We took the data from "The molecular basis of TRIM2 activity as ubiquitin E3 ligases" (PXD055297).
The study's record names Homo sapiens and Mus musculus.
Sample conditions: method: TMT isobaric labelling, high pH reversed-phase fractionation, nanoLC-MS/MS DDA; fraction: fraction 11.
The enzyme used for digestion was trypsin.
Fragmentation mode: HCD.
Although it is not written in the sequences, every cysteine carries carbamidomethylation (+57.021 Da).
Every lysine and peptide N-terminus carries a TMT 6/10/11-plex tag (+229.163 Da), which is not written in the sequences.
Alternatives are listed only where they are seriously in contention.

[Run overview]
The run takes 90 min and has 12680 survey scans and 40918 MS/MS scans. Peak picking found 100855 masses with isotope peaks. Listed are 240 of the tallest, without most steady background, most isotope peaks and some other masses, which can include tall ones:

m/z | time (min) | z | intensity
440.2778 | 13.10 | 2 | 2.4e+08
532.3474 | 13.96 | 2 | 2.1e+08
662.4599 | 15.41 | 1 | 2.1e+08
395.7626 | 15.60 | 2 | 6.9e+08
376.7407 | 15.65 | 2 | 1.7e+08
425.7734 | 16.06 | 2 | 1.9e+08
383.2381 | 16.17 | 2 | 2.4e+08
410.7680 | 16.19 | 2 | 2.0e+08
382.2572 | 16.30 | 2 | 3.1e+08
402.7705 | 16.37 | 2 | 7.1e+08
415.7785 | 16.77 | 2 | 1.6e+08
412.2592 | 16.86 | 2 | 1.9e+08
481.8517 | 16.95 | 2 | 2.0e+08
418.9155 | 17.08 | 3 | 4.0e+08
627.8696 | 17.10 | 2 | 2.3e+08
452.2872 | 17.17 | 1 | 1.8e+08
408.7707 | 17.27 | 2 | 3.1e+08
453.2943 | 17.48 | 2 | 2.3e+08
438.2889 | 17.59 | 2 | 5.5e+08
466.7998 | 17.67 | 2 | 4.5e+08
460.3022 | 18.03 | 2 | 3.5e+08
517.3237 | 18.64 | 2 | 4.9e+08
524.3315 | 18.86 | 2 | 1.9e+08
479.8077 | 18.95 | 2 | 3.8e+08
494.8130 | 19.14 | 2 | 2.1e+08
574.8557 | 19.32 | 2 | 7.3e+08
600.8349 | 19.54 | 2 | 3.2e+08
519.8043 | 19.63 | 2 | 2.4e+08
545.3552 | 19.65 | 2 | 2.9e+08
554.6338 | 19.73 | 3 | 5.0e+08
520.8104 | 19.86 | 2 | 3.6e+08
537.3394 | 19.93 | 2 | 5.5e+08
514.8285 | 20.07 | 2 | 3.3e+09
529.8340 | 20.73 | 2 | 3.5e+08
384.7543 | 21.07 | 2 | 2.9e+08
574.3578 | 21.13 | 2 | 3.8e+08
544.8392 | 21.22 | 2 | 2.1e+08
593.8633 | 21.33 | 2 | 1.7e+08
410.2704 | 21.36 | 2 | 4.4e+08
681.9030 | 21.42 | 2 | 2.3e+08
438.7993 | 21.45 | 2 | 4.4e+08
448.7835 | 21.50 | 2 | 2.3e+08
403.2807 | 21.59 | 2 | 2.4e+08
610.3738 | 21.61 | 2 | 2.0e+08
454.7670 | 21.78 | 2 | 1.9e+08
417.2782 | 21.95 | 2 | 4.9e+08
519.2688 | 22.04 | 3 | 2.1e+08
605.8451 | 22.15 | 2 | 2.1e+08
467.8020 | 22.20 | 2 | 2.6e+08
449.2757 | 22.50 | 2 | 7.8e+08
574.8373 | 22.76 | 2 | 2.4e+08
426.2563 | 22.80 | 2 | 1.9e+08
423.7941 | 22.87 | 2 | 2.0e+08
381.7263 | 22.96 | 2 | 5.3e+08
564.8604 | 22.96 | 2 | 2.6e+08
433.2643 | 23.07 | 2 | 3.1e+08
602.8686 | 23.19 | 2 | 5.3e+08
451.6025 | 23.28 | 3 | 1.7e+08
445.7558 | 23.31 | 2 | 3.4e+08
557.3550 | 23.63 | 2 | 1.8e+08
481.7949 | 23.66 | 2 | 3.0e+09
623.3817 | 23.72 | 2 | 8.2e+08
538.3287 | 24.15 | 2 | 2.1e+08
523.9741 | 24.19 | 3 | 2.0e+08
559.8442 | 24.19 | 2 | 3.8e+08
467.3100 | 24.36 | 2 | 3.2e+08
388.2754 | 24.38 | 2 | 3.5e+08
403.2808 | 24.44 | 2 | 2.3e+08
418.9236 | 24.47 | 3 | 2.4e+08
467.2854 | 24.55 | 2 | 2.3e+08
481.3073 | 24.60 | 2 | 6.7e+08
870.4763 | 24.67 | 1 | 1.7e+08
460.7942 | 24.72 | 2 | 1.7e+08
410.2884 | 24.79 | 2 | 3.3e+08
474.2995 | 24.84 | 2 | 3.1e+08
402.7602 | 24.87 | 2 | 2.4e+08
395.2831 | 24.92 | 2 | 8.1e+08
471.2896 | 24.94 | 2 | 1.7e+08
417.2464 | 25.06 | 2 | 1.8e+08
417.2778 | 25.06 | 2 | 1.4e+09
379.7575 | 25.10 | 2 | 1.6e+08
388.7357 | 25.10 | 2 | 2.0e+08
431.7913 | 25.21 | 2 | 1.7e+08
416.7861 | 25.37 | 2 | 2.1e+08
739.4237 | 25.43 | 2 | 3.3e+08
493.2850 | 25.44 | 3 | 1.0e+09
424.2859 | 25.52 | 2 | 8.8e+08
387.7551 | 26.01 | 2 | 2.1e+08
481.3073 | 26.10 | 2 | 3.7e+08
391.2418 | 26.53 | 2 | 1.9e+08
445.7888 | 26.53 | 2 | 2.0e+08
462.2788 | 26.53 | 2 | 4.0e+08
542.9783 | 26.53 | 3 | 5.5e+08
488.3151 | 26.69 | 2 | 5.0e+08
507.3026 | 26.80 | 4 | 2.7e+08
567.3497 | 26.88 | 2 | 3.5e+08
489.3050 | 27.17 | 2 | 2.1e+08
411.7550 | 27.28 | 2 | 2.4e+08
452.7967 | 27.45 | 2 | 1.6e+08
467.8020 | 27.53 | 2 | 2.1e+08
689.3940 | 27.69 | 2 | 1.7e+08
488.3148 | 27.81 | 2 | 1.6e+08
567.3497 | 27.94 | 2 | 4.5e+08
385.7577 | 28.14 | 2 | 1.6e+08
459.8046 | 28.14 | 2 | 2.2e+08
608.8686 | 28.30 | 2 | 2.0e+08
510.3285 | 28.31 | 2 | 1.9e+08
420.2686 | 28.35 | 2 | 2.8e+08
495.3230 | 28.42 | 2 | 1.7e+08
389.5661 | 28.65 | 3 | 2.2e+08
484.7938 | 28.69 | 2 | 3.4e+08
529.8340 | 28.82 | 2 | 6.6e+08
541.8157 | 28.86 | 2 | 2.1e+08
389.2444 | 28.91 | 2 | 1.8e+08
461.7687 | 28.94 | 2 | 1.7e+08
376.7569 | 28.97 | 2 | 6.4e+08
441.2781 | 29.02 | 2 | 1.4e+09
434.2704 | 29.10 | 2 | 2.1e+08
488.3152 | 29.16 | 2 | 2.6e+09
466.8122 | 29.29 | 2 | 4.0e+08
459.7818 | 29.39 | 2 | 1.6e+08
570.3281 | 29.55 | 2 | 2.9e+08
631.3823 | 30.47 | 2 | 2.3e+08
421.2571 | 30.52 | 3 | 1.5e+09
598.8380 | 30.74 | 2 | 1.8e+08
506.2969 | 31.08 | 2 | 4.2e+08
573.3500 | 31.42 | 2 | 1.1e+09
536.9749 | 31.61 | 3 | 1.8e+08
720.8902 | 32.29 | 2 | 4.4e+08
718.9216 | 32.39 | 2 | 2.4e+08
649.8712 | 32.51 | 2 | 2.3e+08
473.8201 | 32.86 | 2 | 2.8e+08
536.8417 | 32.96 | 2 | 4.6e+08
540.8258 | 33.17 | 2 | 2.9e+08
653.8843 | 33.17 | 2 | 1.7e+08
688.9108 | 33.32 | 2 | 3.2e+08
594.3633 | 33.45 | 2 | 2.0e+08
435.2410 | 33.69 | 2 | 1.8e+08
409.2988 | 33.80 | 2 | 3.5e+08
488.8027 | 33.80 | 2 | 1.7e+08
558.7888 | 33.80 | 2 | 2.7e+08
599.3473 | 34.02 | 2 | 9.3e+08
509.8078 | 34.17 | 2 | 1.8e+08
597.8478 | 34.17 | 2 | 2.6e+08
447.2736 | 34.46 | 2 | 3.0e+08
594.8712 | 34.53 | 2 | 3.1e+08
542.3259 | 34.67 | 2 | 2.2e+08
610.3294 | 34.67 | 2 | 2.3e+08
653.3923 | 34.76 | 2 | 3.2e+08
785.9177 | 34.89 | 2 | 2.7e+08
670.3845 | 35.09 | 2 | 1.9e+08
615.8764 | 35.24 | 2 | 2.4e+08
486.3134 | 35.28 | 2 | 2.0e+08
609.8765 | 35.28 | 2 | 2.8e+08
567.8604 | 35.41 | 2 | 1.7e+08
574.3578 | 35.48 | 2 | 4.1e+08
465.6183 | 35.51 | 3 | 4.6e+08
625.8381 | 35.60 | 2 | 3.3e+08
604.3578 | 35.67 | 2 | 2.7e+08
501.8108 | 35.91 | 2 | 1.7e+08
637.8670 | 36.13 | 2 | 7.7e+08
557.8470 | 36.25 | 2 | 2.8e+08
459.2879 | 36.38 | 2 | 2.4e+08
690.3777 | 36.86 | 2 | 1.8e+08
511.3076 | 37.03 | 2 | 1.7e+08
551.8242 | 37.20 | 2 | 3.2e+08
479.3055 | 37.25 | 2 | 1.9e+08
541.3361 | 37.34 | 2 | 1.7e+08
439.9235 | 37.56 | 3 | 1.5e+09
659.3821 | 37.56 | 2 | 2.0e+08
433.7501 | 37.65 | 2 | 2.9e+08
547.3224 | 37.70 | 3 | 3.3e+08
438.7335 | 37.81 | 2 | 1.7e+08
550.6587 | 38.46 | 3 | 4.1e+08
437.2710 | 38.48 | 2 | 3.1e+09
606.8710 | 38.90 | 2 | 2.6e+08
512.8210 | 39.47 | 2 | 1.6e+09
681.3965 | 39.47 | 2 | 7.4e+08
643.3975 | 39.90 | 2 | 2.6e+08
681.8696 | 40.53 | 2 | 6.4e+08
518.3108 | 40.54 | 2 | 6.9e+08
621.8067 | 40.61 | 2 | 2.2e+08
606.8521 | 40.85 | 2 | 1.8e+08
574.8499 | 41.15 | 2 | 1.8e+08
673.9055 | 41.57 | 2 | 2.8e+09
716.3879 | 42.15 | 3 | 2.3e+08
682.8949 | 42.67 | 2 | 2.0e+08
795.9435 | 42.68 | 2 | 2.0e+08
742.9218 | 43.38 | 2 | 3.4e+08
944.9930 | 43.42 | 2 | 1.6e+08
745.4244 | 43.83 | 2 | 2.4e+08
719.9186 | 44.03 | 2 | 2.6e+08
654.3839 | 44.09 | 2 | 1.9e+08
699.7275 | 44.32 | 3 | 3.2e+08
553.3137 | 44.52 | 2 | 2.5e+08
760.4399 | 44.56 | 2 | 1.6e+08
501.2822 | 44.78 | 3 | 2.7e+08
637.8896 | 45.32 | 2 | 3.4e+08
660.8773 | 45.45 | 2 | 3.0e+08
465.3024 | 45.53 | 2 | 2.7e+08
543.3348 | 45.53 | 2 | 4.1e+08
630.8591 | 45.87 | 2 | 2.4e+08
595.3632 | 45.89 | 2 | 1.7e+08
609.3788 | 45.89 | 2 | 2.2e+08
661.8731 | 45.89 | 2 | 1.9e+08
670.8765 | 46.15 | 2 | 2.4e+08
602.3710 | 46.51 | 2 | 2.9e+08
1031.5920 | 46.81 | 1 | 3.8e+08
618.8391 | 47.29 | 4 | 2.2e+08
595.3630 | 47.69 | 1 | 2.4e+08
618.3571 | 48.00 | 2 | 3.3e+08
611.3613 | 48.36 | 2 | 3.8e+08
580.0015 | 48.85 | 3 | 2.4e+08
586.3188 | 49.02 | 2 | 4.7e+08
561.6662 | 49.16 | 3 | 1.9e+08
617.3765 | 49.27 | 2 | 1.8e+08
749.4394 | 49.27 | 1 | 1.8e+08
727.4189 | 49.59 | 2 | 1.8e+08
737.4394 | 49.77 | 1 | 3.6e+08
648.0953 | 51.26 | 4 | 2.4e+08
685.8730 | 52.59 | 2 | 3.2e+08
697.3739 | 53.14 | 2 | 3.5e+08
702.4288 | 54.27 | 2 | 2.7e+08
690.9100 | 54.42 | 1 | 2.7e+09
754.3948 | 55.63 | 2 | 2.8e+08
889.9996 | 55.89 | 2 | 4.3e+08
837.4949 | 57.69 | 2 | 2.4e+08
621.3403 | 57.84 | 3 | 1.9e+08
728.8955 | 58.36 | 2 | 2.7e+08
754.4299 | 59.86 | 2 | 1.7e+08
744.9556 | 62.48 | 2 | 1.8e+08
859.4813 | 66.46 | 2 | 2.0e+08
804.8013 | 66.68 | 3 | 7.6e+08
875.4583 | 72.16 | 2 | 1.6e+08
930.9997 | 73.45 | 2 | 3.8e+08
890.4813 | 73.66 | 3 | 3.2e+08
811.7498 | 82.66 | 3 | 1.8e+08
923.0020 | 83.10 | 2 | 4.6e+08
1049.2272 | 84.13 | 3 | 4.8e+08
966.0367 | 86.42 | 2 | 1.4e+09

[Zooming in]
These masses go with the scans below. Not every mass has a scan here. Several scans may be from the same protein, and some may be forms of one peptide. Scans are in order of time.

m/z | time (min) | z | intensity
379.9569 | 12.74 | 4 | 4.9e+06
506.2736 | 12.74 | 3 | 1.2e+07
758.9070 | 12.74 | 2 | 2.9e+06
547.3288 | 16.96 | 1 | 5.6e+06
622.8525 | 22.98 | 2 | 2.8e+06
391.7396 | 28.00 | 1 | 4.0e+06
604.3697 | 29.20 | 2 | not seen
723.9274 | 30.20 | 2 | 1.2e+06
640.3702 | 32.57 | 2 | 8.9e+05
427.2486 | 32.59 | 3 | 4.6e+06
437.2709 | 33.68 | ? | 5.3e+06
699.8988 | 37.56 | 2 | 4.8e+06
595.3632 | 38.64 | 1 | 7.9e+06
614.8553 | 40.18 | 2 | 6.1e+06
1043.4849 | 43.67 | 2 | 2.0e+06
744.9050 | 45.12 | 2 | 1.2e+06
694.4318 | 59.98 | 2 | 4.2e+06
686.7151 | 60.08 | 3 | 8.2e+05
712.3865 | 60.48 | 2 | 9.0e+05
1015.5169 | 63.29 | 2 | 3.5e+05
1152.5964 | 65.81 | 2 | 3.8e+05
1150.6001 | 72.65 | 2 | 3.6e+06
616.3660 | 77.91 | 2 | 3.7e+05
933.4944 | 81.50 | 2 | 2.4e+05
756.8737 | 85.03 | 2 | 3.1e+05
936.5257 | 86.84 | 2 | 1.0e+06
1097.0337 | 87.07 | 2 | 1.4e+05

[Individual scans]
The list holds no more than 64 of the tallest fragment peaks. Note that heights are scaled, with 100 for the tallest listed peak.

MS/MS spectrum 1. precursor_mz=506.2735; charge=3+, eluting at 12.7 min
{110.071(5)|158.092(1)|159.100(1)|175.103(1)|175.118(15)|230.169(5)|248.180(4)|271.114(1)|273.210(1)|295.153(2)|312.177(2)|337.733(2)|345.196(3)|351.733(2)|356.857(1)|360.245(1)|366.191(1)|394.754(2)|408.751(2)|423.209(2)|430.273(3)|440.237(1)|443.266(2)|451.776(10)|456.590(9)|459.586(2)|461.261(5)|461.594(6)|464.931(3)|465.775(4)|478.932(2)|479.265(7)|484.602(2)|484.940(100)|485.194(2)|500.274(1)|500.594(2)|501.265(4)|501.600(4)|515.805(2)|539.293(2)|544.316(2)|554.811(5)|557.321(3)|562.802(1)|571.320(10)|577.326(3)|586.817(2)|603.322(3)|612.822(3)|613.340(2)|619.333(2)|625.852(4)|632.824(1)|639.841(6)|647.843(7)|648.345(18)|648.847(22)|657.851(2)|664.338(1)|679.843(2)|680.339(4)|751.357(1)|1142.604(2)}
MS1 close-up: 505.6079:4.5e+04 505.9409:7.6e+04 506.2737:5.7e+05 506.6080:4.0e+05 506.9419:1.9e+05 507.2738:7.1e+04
Fragment matches: {"110.07": "H immonium", "158.09": "y1-NH3", "175.12": "y1", "230.17": "whole tag", "295.15": "y2-NH3", "312.18": "y2", "345.20": "b1", "351.73": "b2 2+", "408.75": "b3 2+", "423.21": "y3-NH3", "440.24": "y3", "465.78": "b4 2+", "484.94": "parent-CH4SO 3+", "500.27": "parent-H2O 3+", "500.59": "parent-NH3 3+", "539.29": "b5 2+", "554.81": "y7-CH4SO 2+", "586.82": "y7 2+", "603.32": "b6 2+", "751.36": "y6-CH4SO"}
Best match: DKNNM[Oxidation]QHR (prob. 90%)

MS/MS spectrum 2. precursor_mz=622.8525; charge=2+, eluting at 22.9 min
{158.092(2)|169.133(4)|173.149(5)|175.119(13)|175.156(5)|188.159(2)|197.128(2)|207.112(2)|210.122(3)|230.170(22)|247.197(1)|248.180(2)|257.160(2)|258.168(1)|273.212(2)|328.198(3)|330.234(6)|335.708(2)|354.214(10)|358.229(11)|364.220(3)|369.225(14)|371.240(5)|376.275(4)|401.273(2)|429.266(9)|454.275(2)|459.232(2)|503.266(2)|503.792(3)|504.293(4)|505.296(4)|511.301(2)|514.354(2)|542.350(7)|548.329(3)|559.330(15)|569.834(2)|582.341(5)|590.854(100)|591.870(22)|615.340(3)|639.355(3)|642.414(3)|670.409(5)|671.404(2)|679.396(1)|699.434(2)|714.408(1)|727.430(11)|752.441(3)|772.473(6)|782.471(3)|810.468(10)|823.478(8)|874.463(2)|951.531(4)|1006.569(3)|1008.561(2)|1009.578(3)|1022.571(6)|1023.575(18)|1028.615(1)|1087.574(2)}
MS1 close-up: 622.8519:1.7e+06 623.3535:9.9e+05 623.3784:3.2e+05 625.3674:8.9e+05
Fragment matches: {"158.09": "y1-NH3", "175.12": "y1", "230.17": "whole tag", "257.16": "y2-NH3", "330.23": "a1", "354.21": "y3-NH3", "358.23": "b1", "371.24": "y3", "401.27": "a2", "429.27": "b2", "454.28": "y4-CH4SO", "511.30": "y5-CH4SO", "514.35": "a3", "542.35": "b3", "590.85": "parent-CH4SO 2+", "639.36": "y6-CH4SO", "642.41": "a4", "670.41": "b4", "699.43": "a5", "727.43": "b5", "752.44": "y7-CH4SO", "810.47": "b6-CH4SO", "823.48": "y8-CH4SO", "874.46": "b6"}
Best match: QALQGM[Oxidation]PVR (prob. 99%)

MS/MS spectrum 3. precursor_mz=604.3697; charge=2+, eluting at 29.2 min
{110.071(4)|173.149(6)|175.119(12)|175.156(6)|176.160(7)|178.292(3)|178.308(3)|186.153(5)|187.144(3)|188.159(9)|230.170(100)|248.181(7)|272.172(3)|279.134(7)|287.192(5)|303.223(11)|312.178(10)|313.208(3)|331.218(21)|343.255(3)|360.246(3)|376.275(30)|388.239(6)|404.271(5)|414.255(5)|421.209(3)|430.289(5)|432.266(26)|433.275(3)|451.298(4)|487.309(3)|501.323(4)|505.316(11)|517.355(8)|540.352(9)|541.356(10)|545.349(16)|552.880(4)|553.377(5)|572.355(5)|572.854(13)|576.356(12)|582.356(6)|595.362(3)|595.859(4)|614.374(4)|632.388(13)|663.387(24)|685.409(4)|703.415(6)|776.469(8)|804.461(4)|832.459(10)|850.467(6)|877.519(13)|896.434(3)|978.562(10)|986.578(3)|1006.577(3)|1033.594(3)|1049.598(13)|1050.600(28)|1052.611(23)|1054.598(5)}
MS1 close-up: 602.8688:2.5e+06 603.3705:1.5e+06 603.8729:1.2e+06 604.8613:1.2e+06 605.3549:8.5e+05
Fragment matches: {"230.17": "whole tag", "303.22": "a1", "331.22": "b1", "376.28": "y1", "404.27": "a2", "414.26": "b2-H2O", "432.27": "b2", "487.31": "y2-H2O", "505.32": "y2", "517.36": "a3", "545.35": "b3", "576.36": "y3", "595.36": "parent-H2O 2+", "595.86": "parent-NH3 2+", "614.37": "b4-H2O", "663.39": "y4", "685.41": "b5-H2O", "703.42": "b5", "776.47": "y5", "804.46": "a6", "832.46": "b6", "877.52": "y6"}
Best match: TTISAEK (prob. 99%)

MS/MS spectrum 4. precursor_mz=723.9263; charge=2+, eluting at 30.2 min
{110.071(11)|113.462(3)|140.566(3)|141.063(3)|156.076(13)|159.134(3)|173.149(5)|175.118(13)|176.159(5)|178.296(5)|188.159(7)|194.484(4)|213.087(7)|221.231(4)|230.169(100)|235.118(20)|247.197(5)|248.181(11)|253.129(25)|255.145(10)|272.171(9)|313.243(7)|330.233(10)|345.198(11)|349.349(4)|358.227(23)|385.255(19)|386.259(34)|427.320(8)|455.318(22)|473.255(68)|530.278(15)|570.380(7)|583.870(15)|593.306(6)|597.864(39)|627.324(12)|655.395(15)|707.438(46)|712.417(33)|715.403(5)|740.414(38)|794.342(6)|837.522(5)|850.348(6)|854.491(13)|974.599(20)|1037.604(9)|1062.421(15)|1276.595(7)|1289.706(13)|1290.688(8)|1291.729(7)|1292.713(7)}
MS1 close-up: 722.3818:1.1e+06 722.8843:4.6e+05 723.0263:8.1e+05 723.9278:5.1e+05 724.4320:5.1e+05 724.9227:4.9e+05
Fragment matches: {"110.07": "H immonium", "156.08": "y1", "230.17": "whole tag", "235.12": "y2-H2O", "253.13": "y2", "330.23": "a1", "358.23": "b1", "473.26": "b2", "530.28": "b3", "597.86": "b7 2+", "627.32": "b4", "707.44": "y4", "712.42": "a5", "715.40": "parent-NH3 2+", "740.41": "b5", "974.60": "y7"}
Best match: QDGPLPKPH (prob. 99%)

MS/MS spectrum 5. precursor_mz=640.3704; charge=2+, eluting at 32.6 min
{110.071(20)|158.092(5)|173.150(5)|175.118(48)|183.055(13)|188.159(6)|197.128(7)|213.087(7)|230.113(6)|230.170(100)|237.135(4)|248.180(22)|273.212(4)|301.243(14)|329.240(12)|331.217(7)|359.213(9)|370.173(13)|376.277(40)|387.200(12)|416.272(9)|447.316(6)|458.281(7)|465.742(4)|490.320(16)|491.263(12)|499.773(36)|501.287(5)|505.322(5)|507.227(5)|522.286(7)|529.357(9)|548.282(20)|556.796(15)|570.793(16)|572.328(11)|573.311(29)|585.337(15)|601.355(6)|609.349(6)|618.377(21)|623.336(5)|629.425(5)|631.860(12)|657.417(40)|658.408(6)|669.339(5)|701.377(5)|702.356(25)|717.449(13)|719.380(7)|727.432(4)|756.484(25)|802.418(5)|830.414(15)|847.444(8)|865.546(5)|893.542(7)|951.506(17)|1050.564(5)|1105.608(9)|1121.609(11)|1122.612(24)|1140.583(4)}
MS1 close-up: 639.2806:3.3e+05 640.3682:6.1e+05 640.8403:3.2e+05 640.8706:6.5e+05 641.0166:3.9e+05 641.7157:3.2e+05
Fragment matches: {"110.07": "H immonium", "158.09": "y1-NH3", "175.12": "y1", "230.17": "whole tag", "301.24": "a1", "329.24": "b1", "370.17": "y3-NH3", "387.20": "y3", "416.27": "b2", "507.23": "y4-NH3", "529.36": "b3", "623.34": "y5", "629.43": "a4", "631.86": "parent-NH3 2+", "657.42": "b4", "756.48": "b5", "847.44": "y7-NH3", "865.55": "a6", "893.54": "b6", "951.51": "y8"}
Best match: VSLQVHPDR (prob. 99%)

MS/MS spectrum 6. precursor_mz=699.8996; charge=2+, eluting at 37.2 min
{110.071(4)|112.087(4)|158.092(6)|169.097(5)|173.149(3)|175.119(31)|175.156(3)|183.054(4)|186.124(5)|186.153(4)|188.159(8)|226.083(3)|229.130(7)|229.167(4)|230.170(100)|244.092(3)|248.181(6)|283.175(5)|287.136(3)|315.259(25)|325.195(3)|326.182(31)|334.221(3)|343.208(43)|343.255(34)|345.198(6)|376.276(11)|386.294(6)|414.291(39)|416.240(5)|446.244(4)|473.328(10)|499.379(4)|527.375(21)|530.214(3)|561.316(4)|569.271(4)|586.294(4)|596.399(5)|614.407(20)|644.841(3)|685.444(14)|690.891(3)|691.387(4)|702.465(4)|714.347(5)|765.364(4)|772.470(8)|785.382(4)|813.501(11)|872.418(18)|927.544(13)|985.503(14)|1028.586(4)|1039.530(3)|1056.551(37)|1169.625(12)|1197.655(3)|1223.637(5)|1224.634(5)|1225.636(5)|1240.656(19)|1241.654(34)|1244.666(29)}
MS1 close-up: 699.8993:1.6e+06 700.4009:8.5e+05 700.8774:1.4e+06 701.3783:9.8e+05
Fragment matches: {"112.09": "R-NH3 immonium", "158.09": "y1-NH3", "169.10": "internal-PA", "175.12": "y1", "226.08": "internal-NE-H2O", "229.13": "y2-NH3", "230.17": "whole tag", "244.09": "internal-NE", "287.14": "internal-SAQ", "315.26": "a1", "326.18": "y3-NH3", "343.21": "y3", "343.26": "b1", "386.29": "a2", "414.29": "b2", "499.38": "a3", "527.38": "b3", "569.27": "y5-NH3", "586.29": "y5", "596.40": "b4-H2O", "614.41": "b4", "685.44": "b5", "690.89": "parent-H2O 2+", "691.39": "parent-NH3 2+", "714.35": "y6", "785.38": "y7", "813.50": "b6", "872.42": "y8", "927.54": "b7", "985.50": "y9", "1056.55": "y10"}
Best match: LAISAQNEPAR (prob. 99%)

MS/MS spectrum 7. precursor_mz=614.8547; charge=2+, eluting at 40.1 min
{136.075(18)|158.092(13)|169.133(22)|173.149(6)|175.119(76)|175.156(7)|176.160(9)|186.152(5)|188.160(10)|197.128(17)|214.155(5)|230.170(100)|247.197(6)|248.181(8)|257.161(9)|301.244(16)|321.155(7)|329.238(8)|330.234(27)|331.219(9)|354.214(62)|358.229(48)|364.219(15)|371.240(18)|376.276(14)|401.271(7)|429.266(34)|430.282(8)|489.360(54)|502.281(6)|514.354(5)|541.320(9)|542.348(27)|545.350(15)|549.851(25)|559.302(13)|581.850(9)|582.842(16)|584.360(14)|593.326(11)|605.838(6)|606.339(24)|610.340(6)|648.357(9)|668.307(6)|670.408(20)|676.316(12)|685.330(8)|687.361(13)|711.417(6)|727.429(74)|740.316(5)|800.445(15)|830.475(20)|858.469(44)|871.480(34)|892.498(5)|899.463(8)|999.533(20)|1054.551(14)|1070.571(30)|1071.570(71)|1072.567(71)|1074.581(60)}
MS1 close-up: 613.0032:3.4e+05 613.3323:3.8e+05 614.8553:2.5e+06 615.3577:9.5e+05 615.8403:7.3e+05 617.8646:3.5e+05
Relative to scan 2, this peptide measures about 16.00 Da lighter. The peaks in common include scan 2's b1, b2, b3, b4, b5, y1 and y3. Moved by the same mass: that scan's b6 to 858.47.
Fragment matches: {"158.09": "y1-NH3", "169.13": "internal-PV-CO", "175.12": "y1", "197.13": "internal-PV", "230.17": "whole tag", "257.16": "y2-NH3", "330.23": "a1", "354.21": "y3-NH3", "358.23": "b1", "371.24": "y3", "401.27": "a2", "429.27": "b2", "502.28": "y4", "514.35": "a3", "542.35": "b3", "559.30": "y5", "606.34": "parent-NH3 2+", "670.41": "b4", "687.36": "y6", "727.43": "b5", "800.45": "y7", "830.48": "a6", "858.47": "b6", "871.48": "y8"}
Best match: QALQGMPVR (prob. 99%)
Probably co-isolated: TLTPSYYR [z=2] - b3 545.35, y5 685.33, b6 892.50, y7 899.46

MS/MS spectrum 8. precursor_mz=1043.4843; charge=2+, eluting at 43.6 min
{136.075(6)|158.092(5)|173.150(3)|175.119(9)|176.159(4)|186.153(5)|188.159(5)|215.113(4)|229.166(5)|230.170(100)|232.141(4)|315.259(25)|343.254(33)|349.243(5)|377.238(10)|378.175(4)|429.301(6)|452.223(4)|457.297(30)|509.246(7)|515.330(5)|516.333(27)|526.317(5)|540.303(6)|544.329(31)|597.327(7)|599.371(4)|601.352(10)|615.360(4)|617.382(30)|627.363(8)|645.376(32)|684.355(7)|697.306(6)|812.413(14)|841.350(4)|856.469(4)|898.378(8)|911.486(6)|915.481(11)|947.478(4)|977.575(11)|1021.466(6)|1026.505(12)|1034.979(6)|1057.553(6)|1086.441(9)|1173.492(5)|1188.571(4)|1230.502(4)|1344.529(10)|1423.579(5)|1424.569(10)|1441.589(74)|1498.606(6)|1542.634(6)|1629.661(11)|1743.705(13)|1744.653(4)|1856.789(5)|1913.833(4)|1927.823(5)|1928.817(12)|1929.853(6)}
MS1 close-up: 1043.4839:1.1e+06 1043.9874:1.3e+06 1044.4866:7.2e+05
Fragment matches: {"136.08": "Y immonium", "158.09": "y1-NH3", "175.12": "y1", "215.11": "y2-NH3", "230.17": "whole tag", "232.14": "y2", "315.26": "a1", "343.25": "b1", "378.18": "y3-NH3", "429.30": "a2", "452.22": "y4", "457.30": "b2", "509.25": "y5", "516.33": "a3", "526.32": "b3-H2O", "544.33": "b3", "617.38": "a4", "627.36": "b4-H2O", "645.38": "b4", "697.31": "y7", "841.35": "y9", "856.47": "b7", "898.38": "y10", "1034.98": "parent-NH3 2+", "1057.55": "b10", "1086.44": "y12", "1173.49": "y13", "1188.57": "b11", "1230.50": "y14", "1344.53": "y16", "1423.58": "y17-H2O", "1424.57": "y17-NH3", "1441.59": "y17", "1542.63": "y18", "1629.66": "y19", "1743.71": "y20"}
Best match: LNSTPGGGSGMGGSGMGGYGR (prob. 99%)

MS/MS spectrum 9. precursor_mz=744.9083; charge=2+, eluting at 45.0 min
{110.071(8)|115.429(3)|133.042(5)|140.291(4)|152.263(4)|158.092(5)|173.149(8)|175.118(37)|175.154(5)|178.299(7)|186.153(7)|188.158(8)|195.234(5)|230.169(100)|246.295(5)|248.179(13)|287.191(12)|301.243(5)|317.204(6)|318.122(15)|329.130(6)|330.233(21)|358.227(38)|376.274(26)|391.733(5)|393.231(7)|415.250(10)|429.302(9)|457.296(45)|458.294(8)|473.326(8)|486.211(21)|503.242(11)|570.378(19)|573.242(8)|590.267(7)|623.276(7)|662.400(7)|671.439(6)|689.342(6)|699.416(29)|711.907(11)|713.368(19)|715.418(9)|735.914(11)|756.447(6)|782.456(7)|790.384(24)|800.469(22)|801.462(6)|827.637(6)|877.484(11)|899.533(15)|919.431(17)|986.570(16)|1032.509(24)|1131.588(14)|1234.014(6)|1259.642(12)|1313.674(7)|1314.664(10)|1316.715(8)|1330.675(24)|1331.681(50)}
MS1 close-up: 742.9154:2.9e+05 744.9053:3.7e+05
Fragment matches: {"133.04": "C(cam) immonium", "158.09": "y1-NH3", "175.12": "y1", "230.17": "whole tag", "287.19": "b1", "318.12": "y2-NH3", "330.23": "a2", "358.23": "b2", "429.30": "a3", "457.30": "b3", "486.21": "y4-NH3", "503.24": "y4", "570.38": "b4", "573.24": "y5-NH3", "590.27": "y5", "689.34": "y6", "699.42": "b5", "782.46": "b6-H2O", "790.38": "y7", "800.47": "b6", "899.53": "b7", "919.43": "y8", "986.57": "b8", "1032.51": "y9", "1131.59": "y10"}
Best match: GAVLETVSPACR (prob. 99%)

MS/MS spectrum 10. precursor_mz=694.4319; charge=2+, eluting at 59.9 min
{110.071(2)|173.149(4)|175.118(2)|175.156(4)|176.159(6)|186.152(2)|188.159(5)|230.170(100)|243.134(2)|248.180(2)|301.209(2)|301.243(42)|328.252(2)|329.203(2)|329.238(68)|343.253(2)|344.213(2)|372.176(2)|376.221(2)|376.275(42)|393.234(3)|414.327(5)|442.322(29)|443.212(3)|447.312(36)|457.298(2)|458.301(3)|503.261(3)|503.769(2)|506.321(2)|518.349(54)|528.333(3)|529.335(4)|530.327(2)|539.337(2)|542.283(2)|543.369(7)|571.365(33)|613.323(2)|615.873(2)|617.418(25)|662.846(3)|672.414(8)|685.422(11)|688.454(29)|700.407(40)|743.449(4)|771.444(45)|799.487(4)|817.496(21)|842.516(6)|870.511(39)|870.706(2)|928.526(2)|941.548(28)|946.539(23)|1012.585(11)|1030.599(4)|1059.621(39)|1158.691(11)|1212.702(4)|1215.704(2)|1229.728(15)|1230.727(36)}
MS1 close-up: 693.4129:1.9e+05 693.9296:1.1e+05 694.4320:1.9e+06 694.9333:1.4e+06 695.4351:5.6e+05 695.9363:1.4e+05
Fragment matches: {"230.17": "whole tag", "243.13": "internal-LE", "301.24": "a1", "329.24": "b1", "372.18": "internal-LEE", "376.28": "y1", "414.33": "a2", "442.32": "b2", "443.21": "internal-LEEA", "447.31": "y2", "518.35": "y3", "543.37": "a3", "571.37": "b3", "617.42": "y4", "672.41": "a4", "685.42": "parent-H2O 2+", "688.45": "y5", "700.41": "b4", "743.45": "a5", "771.44": "b5", "799.49": "y6-H2O", "817.50": "y6", "842.52": "a6", "870.51": "b6", "928.53": "y7-H2O", "941.55": "b7", "946.54": "y7", "1012.59": "b8", "1059.62": "y8"}
Best match: VLEEAVAAK (prob. 99%)

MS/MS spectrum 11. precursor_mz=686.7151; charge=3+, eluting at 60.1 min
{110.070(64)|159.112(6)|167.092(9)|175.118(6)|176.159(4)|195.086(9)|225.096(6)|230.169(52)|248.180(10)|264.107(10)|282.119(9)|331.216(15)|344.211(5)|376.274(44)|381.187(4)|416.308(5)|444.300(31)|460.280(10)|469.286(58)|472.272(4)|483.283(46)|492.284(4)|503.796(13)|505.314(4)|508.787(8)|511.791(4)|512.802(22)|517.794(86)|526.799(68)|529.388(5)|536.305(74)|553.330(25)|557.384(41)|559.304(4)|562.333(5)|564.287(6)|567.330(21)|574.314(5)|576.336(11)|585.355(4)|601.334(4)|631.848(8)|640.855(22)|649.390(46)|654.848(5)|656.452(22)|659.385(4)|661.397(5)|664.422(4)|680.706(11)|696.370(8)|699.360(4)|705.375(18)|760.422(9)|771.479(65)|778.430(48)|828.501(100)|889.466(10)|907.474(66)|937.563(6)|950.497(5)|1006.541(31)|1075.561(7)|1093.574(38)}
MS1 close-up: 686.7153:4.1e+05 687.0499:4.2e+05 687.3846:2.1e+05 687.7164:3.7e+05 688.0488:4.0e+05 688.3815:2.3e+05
Fragment matches: {"110.07": "H immonium", "167.09": "internal-GH-CO", "195.09": "internal-GH", "225.10": "internal-HS", "230.17": "whole tag", "264.11": "internal-GHS-H2O", "282.12": "internal-GHS", "331.22": "b1", "376.27": "y1", "381.19": "internal-GHSV", "416.31": "a2", "444.30": "b2", "483.28": "b7 2+", "517.79": "b8-H2O 2+", "526.80": "b8 2+", "529.39": "a3", "536.31": "y2", "557.38": "b3", "567.33": "b9-H2O 2+", "576.34": "b9 2+", "631.85": "b10-H2O 2+", "640.86": "b10 2+", "649.39": "y3", "656.45": "b4", "680.71": "parent-H2O 3+", "696.37": "b11-H2O 2+", "705.38": "b11 2+", "760.42": "y4-H2O", "771.48": "b5", "778.43": "y4", "828.50": "b6", "889.47": "y5-H2O", "907.47": "y5", "1006.54": "y6", "1075.56": "y7-H2O", "1093.57": "y7"}
Best match: TIIVDGHSVEELCK (prob. 99%)

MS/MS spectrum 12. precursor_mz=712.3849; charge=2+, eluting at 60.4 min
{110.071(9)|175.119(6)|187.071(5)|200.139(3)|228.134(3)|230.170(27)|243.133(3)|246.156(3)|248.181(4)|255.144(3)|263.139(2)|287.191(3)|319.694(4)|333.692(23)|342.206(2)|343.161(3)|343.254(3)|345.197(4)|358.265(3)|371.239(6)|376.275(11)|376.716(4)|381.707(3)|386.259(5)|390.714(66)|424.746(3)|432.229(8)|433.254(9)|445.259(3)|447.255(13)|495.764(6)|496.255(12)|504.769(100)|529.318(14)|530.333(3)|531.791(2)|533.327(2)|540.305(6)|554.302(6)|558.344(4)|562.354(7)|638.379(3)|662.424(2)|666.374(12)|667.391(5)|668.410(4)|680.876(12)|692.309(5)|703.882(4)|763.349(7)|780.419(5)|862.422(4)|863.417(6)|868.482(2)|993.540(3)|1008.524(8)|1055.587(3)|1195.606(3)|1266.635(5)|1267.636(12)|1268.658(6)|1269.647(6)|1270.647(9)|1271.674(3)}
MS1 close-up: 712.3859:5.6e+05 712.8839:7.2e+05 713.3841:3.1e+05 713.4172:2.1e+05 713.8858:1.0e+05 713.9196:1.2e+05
Fragment matches: {"230.17": "whole tag", "358.27": "y1-H2O", "376.28": "y1", "432.23": "b2", "562.35": "y2", "692.31": "b4", "763.35": "b5", "862.42": "b6"}
Best match: SDMEAVWK (prob. 75%) or anything else (prob. 25%)

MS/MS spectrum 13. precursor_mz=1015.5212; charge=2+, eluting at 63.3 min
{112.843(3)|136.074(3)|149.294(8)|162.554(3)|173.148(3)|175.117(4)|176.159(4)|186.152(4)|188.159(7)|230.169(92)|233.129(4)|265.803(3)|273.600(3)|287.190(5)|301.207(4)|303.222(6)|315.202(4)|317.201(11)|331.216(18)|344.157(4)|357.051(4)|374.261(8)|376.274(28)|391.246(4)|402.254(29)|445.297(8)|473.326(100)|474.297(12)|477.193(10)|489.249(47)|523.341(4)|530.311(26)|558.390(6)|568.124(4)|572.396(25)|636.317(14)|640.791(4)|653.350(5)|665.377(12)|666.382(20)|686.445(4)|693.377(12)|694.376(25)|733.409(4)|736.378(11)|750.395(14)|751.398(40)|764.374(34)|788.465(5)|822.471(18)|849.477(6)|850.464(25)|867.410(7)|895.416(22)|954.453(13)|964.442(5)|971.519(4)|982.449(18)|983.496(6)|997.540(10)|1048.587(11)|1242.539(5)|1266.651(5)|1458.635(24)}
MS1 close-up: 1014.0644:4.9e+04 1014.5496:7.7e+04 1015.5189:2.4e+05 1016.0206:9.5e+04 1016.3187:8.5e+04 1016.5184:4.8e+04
Fragment matches: {"136.07": "Y immonium", "230.17": "whole tag", "317.20": "b1", "376.27": "y1", "473.33": "y2", "477.19": "internal-PYTD", "489.25": "b3", "572.40": "y3", "636.32": "b4", "736.38": "a5", "764.37": "b5", "788.47": "y5", "895.42": "b6", "954.45": "a7", "964.44": "b7-H2O", "982.45": "b7", "1048.59": "y7", "1266.65": "y9", "1458.64": "b11"}
Best match: SGDFQMSPYTDVPK (prob. 99%)

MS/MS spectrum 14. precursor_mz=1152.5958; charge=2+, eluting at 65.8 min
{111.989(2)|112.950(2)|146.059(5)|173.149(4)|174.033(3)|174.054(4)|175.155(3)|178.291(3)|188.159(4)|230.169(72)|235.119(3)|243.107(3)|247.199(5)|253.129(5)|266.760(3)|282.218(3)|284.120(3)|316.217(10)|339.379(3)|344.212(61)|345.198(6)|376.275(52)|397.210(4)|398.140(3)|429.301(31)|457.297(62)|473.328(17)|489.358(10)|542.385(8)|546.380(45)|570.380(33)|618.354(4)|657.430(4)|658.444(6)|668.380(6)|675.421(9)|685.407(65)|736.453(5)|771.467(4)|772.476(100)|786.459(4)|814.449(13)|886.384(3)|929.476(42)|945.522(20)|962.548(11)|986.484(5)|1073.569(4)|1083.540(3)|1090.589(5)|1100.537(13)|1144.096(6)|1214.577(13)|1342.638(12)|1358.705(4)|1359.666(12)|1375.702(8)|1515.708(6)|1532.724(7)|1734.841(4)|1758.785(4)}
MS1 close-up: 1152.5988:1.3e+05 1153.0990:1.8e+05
Fragment matches: {"230.17": "whole tag", "243.11": "internal-NQ", "316.22": "a1", "344.21": "b1", "376.28": "y1", "397.21": "internal-PEGL", "429.30": "a2", "457.30": "b2", "489.36": "y2", "542.39": "a3", "546.38": "y3", "570.38": "b3", "668.38": "b4-NH3", "675.42": "y4", "685.41": "b4", "772.48": "y5", "814.45": "b5", "929.48": "b6", "945.52": "y6-NH3", "962.55": "y6", "1073.57": "y7-NH3", "1100.54": "b8", "1214.58": "b9", "1342.64": "b10", "1375.70": "y10", "1532.72": "b11"}
Best match: NLIDEDGNNQW[Trp->Kynurenin]PEGLK (prob. 90%)

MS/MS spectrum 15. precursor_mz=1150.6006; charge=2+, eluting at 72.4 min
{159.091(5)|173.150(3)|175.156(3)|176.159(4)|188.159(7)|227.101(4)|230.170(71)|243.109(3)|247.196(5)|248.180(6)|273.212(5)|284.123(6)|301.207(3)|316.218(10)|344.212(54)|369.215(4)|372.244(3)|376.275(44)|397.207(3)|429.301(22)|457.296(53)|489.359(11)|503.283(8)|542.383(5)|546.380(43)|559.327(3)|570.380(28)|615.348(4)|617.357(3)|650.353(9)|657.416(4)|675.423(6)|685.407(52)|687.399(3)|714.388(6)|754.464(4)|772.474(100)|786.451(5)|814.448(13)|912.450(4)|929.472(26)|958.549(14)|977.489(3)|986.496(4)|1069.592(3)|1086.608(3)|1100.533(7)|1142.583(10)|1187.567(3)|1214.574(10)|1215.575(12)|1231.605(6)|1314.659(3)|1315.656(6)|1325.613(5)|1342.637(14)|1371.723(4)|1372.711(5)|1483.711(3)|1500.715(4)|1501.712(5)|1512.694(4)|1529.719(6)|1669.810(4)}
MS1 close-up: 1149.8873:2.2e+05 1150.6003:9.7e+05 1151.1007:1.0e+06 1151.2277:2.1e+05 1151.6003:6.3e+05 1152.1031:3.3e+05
Compared with scan 14, the neutral mass is about 3.99 Da lighter. The peaks in common include that scan's b8, b9, b10, y1, y2, y3, y4 and y5. Shifted by that mass: scan 14's y6 to 958.55, y10 to 1371.72.
Fragment matches: {"159.09": "W immonium", "227.10": "internal-PE", "230.17": "whole tag", "243.11": "internal-NQ", "284.12": "internal-PEG", "316.22": "a1", "344.21": "b1", "376.28": "y1", "397.21": "internal-PEGL", "429.30": "a2", "457.30": "b2", "489.36": "y2", "542.38": "a3", "546.38": "y3", "570.38": "b3", "657.42": "y4-H2O", "675.42": "y4", "685.41": "b4", "754.46": "y5-H2O", "772.47": "y5", "786.45": "a5", "814.45": "b5", "912.45": "b6-NH3", "929.47": "b6", "958.55": "y6", "986.50": "b7", "1069.59": "y7-NH3", "1086.61": "y7", "1100.53": "b8", "1214.57": "b9", "1215.58": "b9 isotope", "1325.61": "b10-NH3", "1342.64": "b10", "1371.72": "y10"}
Best match: NLIDEDGNNQWPEGLK (prob. 99%)

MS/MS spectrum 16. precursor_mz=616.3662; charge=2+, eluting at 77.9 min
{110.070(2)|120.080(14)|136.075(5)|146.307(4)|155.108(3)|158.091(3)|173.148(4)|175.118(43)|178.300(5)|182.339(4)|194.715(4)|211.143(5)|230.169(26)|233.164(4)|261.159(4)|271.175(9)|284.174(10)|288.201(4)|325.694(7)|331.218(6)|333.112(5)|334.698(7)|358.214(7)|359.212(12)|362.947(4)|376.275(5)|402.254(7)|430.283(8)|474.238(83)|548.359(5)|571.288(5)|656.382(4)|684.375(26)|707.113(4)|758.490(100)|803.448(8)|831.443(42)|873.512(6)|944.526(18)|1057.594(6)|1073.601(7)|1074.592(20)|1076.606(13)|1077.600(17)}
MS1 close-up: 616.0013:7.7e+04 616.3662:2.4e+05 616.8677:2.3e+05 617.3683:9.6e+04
Fragment matches: {"120.08": "F immonium", "158.09": "y1-NH3", "175.12": "y1", "211.14": "internal-PL", "230.17": "whole tag", "233.16": "internal-LF-CO", "261.16": "internal-LF", "271.18": "y2-NH3", "288.20": "y2", "331.22": "y5 2+", "358.21": "internal-PLF", "359.21": "b1", "474.24": "b2", "548.36": "y4", "571.29": "b3", "656.38": "a4", "684.38": "b4", "758.49": "y6", "803.45": "a5", "831.44": "b5", "873.51": "y7", "944.53": "b6", "1057.59": "b7"}
Best match: EDPLFIIR (prob. 99%)

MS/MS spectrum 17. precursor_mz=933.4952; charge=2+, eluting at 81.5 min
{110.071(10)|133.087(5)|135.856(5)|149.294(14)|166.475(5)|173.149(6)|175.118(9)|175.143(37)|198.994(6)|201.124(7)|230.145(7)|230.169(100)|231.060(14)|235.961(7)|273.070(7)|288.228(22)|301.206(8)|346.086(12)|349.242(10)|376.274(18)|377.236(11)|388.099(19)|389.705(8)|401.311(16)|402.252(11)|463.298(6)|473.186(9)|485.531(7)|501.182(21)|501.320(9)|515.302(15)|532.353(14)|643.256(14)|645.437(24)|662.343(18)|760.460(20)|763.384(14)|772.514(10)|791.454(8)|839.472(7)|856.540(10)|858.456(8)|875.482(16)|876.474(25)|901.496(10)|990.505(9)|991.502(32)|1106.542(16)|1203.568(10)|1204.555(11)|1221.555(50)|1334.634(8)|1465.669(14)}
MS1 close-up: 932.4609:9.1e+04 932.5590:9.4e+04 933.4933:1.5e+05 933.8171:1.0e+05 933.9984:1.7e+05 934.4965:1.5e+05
Fragment matches: none
Best match: no reliable match

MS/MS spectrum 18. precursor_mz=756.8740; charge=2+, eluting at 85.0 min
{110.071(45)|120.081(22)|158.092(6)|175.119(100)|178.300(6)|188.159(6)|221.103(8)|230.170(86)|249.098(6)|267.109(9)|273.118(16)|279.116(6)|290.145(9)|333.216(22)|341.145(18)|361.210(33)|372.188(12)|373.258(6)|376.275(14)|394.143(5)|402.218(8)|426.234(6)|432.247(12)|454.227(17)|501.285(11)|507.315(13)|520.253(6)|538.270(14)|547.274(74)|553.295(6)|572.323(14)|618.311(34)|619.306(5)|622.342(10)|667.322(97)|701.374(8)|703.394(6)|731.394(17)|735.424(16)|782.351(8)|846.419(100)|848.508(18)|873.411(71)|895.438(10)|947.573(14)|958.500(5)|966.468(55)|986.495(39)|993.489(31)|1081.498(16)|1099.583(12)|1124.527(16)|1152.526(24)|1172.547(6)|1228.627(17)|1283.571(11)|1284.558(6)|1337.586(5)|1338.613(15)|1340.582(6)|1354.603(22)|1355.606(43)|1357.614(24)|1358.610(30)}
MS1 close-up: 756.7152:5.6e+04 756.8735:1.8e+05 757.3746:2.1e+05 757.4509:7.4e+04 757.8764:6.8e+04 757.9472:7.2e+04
Fragment matches: {"120.08": "F immonium", "158.09": "y1-NH3", "175.12": "y1", "230.17": "whole tag", "273.12": "y2-NH3", "279.12": "internal-FM", "290.15": "y2", "333.22": "a1", "361.21": "b1", "372.19": "y3-NH3", "394.14": "internal-DFM", "432.25": "b2", "520.25": "y4", "547.27": "b3", "618.31": "b4", "667.32": "y5", "731.39": "b5", "782.35": "y6", "846.42": "b6", "895.44": "y7", "966.47": "y8", "993.49": "b7", "1081.50": "y9", "1124.53": "b8", "1152.53": "y10", "1338.61": "b10"}
Best match: MADAIDFMVDR (prob. 99%)

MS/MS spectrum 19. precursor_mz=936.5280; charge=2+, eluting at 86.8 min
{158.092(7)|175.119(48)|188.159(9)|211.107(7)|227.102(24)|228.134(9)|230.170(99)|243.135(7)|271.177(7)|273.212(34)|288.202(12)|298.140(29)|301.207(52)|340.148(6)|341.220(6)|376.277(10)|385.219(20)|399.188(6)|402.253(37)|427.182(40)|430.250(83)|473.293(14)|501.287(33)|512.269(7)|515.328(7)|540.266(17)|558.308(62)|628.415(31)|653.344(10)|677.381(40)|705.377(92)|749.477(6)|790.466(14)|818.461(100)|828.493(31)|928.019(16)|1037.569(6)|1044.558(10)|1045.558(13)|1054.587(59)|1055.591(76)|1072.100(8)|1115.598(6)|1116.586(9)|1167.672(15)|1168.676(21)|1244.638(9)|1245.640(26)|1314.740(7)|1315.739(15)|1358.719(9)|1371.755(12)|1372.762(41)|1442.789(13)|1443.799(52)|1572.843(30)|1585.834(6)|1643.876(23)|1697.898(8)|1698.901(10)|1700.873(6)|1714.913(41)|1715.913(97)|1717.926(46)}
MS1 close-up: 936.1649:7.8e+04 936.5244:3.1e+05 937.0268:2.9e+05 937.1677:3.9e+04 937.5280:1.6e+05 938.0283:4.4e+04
Fragment matches: {"158.09": "y1-NH3", "175.12": "y1", "227.10": "internal-PE", "228.13": "internal-LN", "230.17": "whole tag", "243.14": "internal-EL", "271.18": "y2-NH3", "273.21": "a1", "288.20": "y2", "298.14": "internal-PEA", "301.21": "b1", "341.22": "internal-LLN", "385.22": "y3-NH3", "427.18": "internal-PEAE", "430.25": "b2", "473.29": "a3", "501.29": "b3", "515.33": "y4", "540.27": "internal-PEAEL", "558.31": "b4", "628.42": "y5", "677.38": "y12-H2O 2+", "705.38": "b5", "790.47": "a6", "818.46": "b6", "828.49": "y7", "928.02": "parent-NH3 2+", "1037.57": "y9-NH3", "1044.56": "b8", "1045.56": "b8 isotope", "1054.59": "y9", "1055.59": "y9 isotope", "1115.60": "b9", "1167.67": "y10", "1168.68": "y10 isotope", "1244.64": "b10", "1314.74": "y11", "1371.76": "y12", "1442.79": "y13"}
Best match: AEAGFLPEAELLNLR (prob. 99%)

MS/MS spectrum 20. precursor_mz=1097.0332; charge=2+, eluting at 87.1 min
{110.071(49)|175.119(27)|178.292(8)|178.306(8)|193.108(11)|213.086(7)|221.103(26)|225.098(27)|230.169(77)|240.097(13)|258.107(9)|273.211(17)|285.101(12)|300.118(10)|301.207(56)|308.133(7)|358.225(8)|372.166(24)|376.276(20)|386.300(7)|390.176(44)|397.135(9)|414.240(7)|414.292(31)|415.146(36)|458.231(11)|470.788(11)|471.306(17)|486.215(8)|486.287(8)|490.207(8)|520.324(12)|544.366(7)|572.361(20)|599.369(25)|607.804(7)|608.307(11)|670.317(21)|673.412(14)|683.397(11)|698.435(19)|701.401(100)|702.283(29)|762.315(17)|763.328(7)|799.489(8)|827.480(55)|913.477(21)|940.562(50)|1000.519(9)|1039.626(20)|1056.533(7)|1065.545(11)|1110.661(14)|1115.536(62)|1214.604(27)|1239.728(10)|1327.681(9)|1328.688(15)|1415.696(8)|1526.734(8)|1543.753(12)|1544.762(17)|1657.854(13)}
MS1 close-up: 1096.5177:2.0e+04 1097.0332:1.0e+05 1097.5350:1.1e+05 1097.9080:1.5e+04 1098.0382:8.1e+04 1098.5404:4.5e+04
Fragment matches: {"110.07": "H immonium", "230.17": "whole tag", "273.21": "a1", "300.12": "internal-PDS", "301.21": "b1", "372.17": "y3-H2O", "386.30": "a2", "390.18": "y3", "414.29": "b2", "415.15": "internal-PDSD", "471.31": "b3", "544.37": "a4", "572.36": "b4", "683.40": "b5-H2O", "701.40": "b5", "913.48": "b7", "1000.52": "b8", "1115.54": "b9", "1214.60": "b10", "1327.68": "b11", "1543.75": "b13", "1544.76": "b13 isotope"}
Best match: AIGTEPDSDVLSEIM[Oxidation]HSF (prob. 99%)

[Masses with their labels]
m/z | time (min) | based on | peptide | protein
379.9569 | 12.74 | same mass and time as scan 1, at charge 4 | DKNNM[Oxidation]QHR | HNRNPH3
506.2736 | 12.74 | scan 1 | DKNNM[Oxidation]QHR | HNRNPH3
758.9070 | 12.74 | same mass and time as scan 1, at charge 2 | DKNNM[Oxidation]QHR | HNRNPH3
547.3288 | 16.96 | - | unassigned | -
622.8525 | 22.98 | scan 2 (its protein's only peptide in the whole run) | QALQGM[Oxidation]PVR | Mta3 (rests on one peptide)
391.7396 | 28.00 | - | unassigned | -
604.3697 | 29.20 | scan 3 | TTISAEK | Utp20
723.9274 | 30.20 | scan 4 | QDGPLPKPH | Vapa
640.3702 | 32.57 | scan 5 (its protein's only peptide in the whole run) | VSLQVHPDR | Dnajc9 (rests on one peptide)
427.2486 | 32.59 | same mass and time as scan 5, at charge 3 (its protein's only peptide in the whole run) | VSLQVHPDR | Dnajc9 (rests on one peptide)
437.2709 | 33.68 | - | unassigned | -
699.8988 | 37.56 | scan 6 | LAISAQNEPAR | Utp20
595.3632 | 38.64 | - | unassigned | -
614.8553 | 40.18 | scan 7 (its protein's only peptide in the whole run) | QALQGMPVR | Mta3 (rests on one peptide)
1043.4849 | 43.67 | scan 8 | LNSTPGGGSGMGGSGMGGYGR | HNRNPH3
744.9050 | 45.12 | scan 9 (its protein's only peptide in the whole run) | GAVLETVSPACR | Srrm4 (rests on one peptide)
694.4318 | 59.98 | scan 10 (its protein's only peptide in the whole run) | VLEEAVAAK | Eif2b1 (rests on one peptide)
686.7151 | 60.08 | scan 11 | TIIVDGHSVEELCK | Tkt
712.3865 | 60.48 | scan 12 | SDMEAVWK (uncertain) | Vapa (or a close relative), if the peptide is right
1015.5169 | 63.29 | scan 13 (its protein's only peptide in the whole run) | SGDFQMSPYTDVPK | Heg1 (rests on one peptide)
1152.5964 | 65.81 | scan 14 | NLIDEDGNNQW[Trp->Kynurenin]PEGLK | Ipo5
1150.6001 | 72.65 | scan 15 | NLIDEDGNNQWPEGLK | Ipo5
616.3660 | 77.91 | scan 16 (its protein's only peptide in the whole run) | EDPLFIIR | Cwc25 (rests on one peptide)
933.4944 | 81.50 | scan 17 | unassigned | -
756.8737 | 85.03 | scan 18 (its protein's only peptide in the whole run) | MADAIDFMVDR | Spg21 (rests on one peptide)
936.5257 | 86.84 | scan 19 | AEAGFLPEAELLNLR | Tkt
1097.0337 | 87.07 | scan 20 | AIGTEPDSDVLSEIM[Oxidation]HSF | Ipo5

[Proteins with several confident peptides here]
- Scans 1 and 8: 2 peptides of Heterogeneous nuclear ribonucleoprotein H3 (HNRNPH3, P31942, Homo sapiens). These scans cover residues 254-261 and 267-287 of its 346 residues.
- Scans 3 and 6: 2 peptides of Small subunit processome component 20 homolog (Utp20, Q5XG71). These scans cover residues 1313-1319 and 2251-2261 of its 2788 residues.
- Scans 11 and 19: 2 peptides of Transketolase (Tkt, P40142). These scans cover residues 87-101 and 213-226 of its 623 residues.
- Scans 14, 15 and 20: 2 peptides of Importin-5 (Ipo5, Q8BKC5). These scans cover residues 119-134 and 756-773 of its 1097 residues.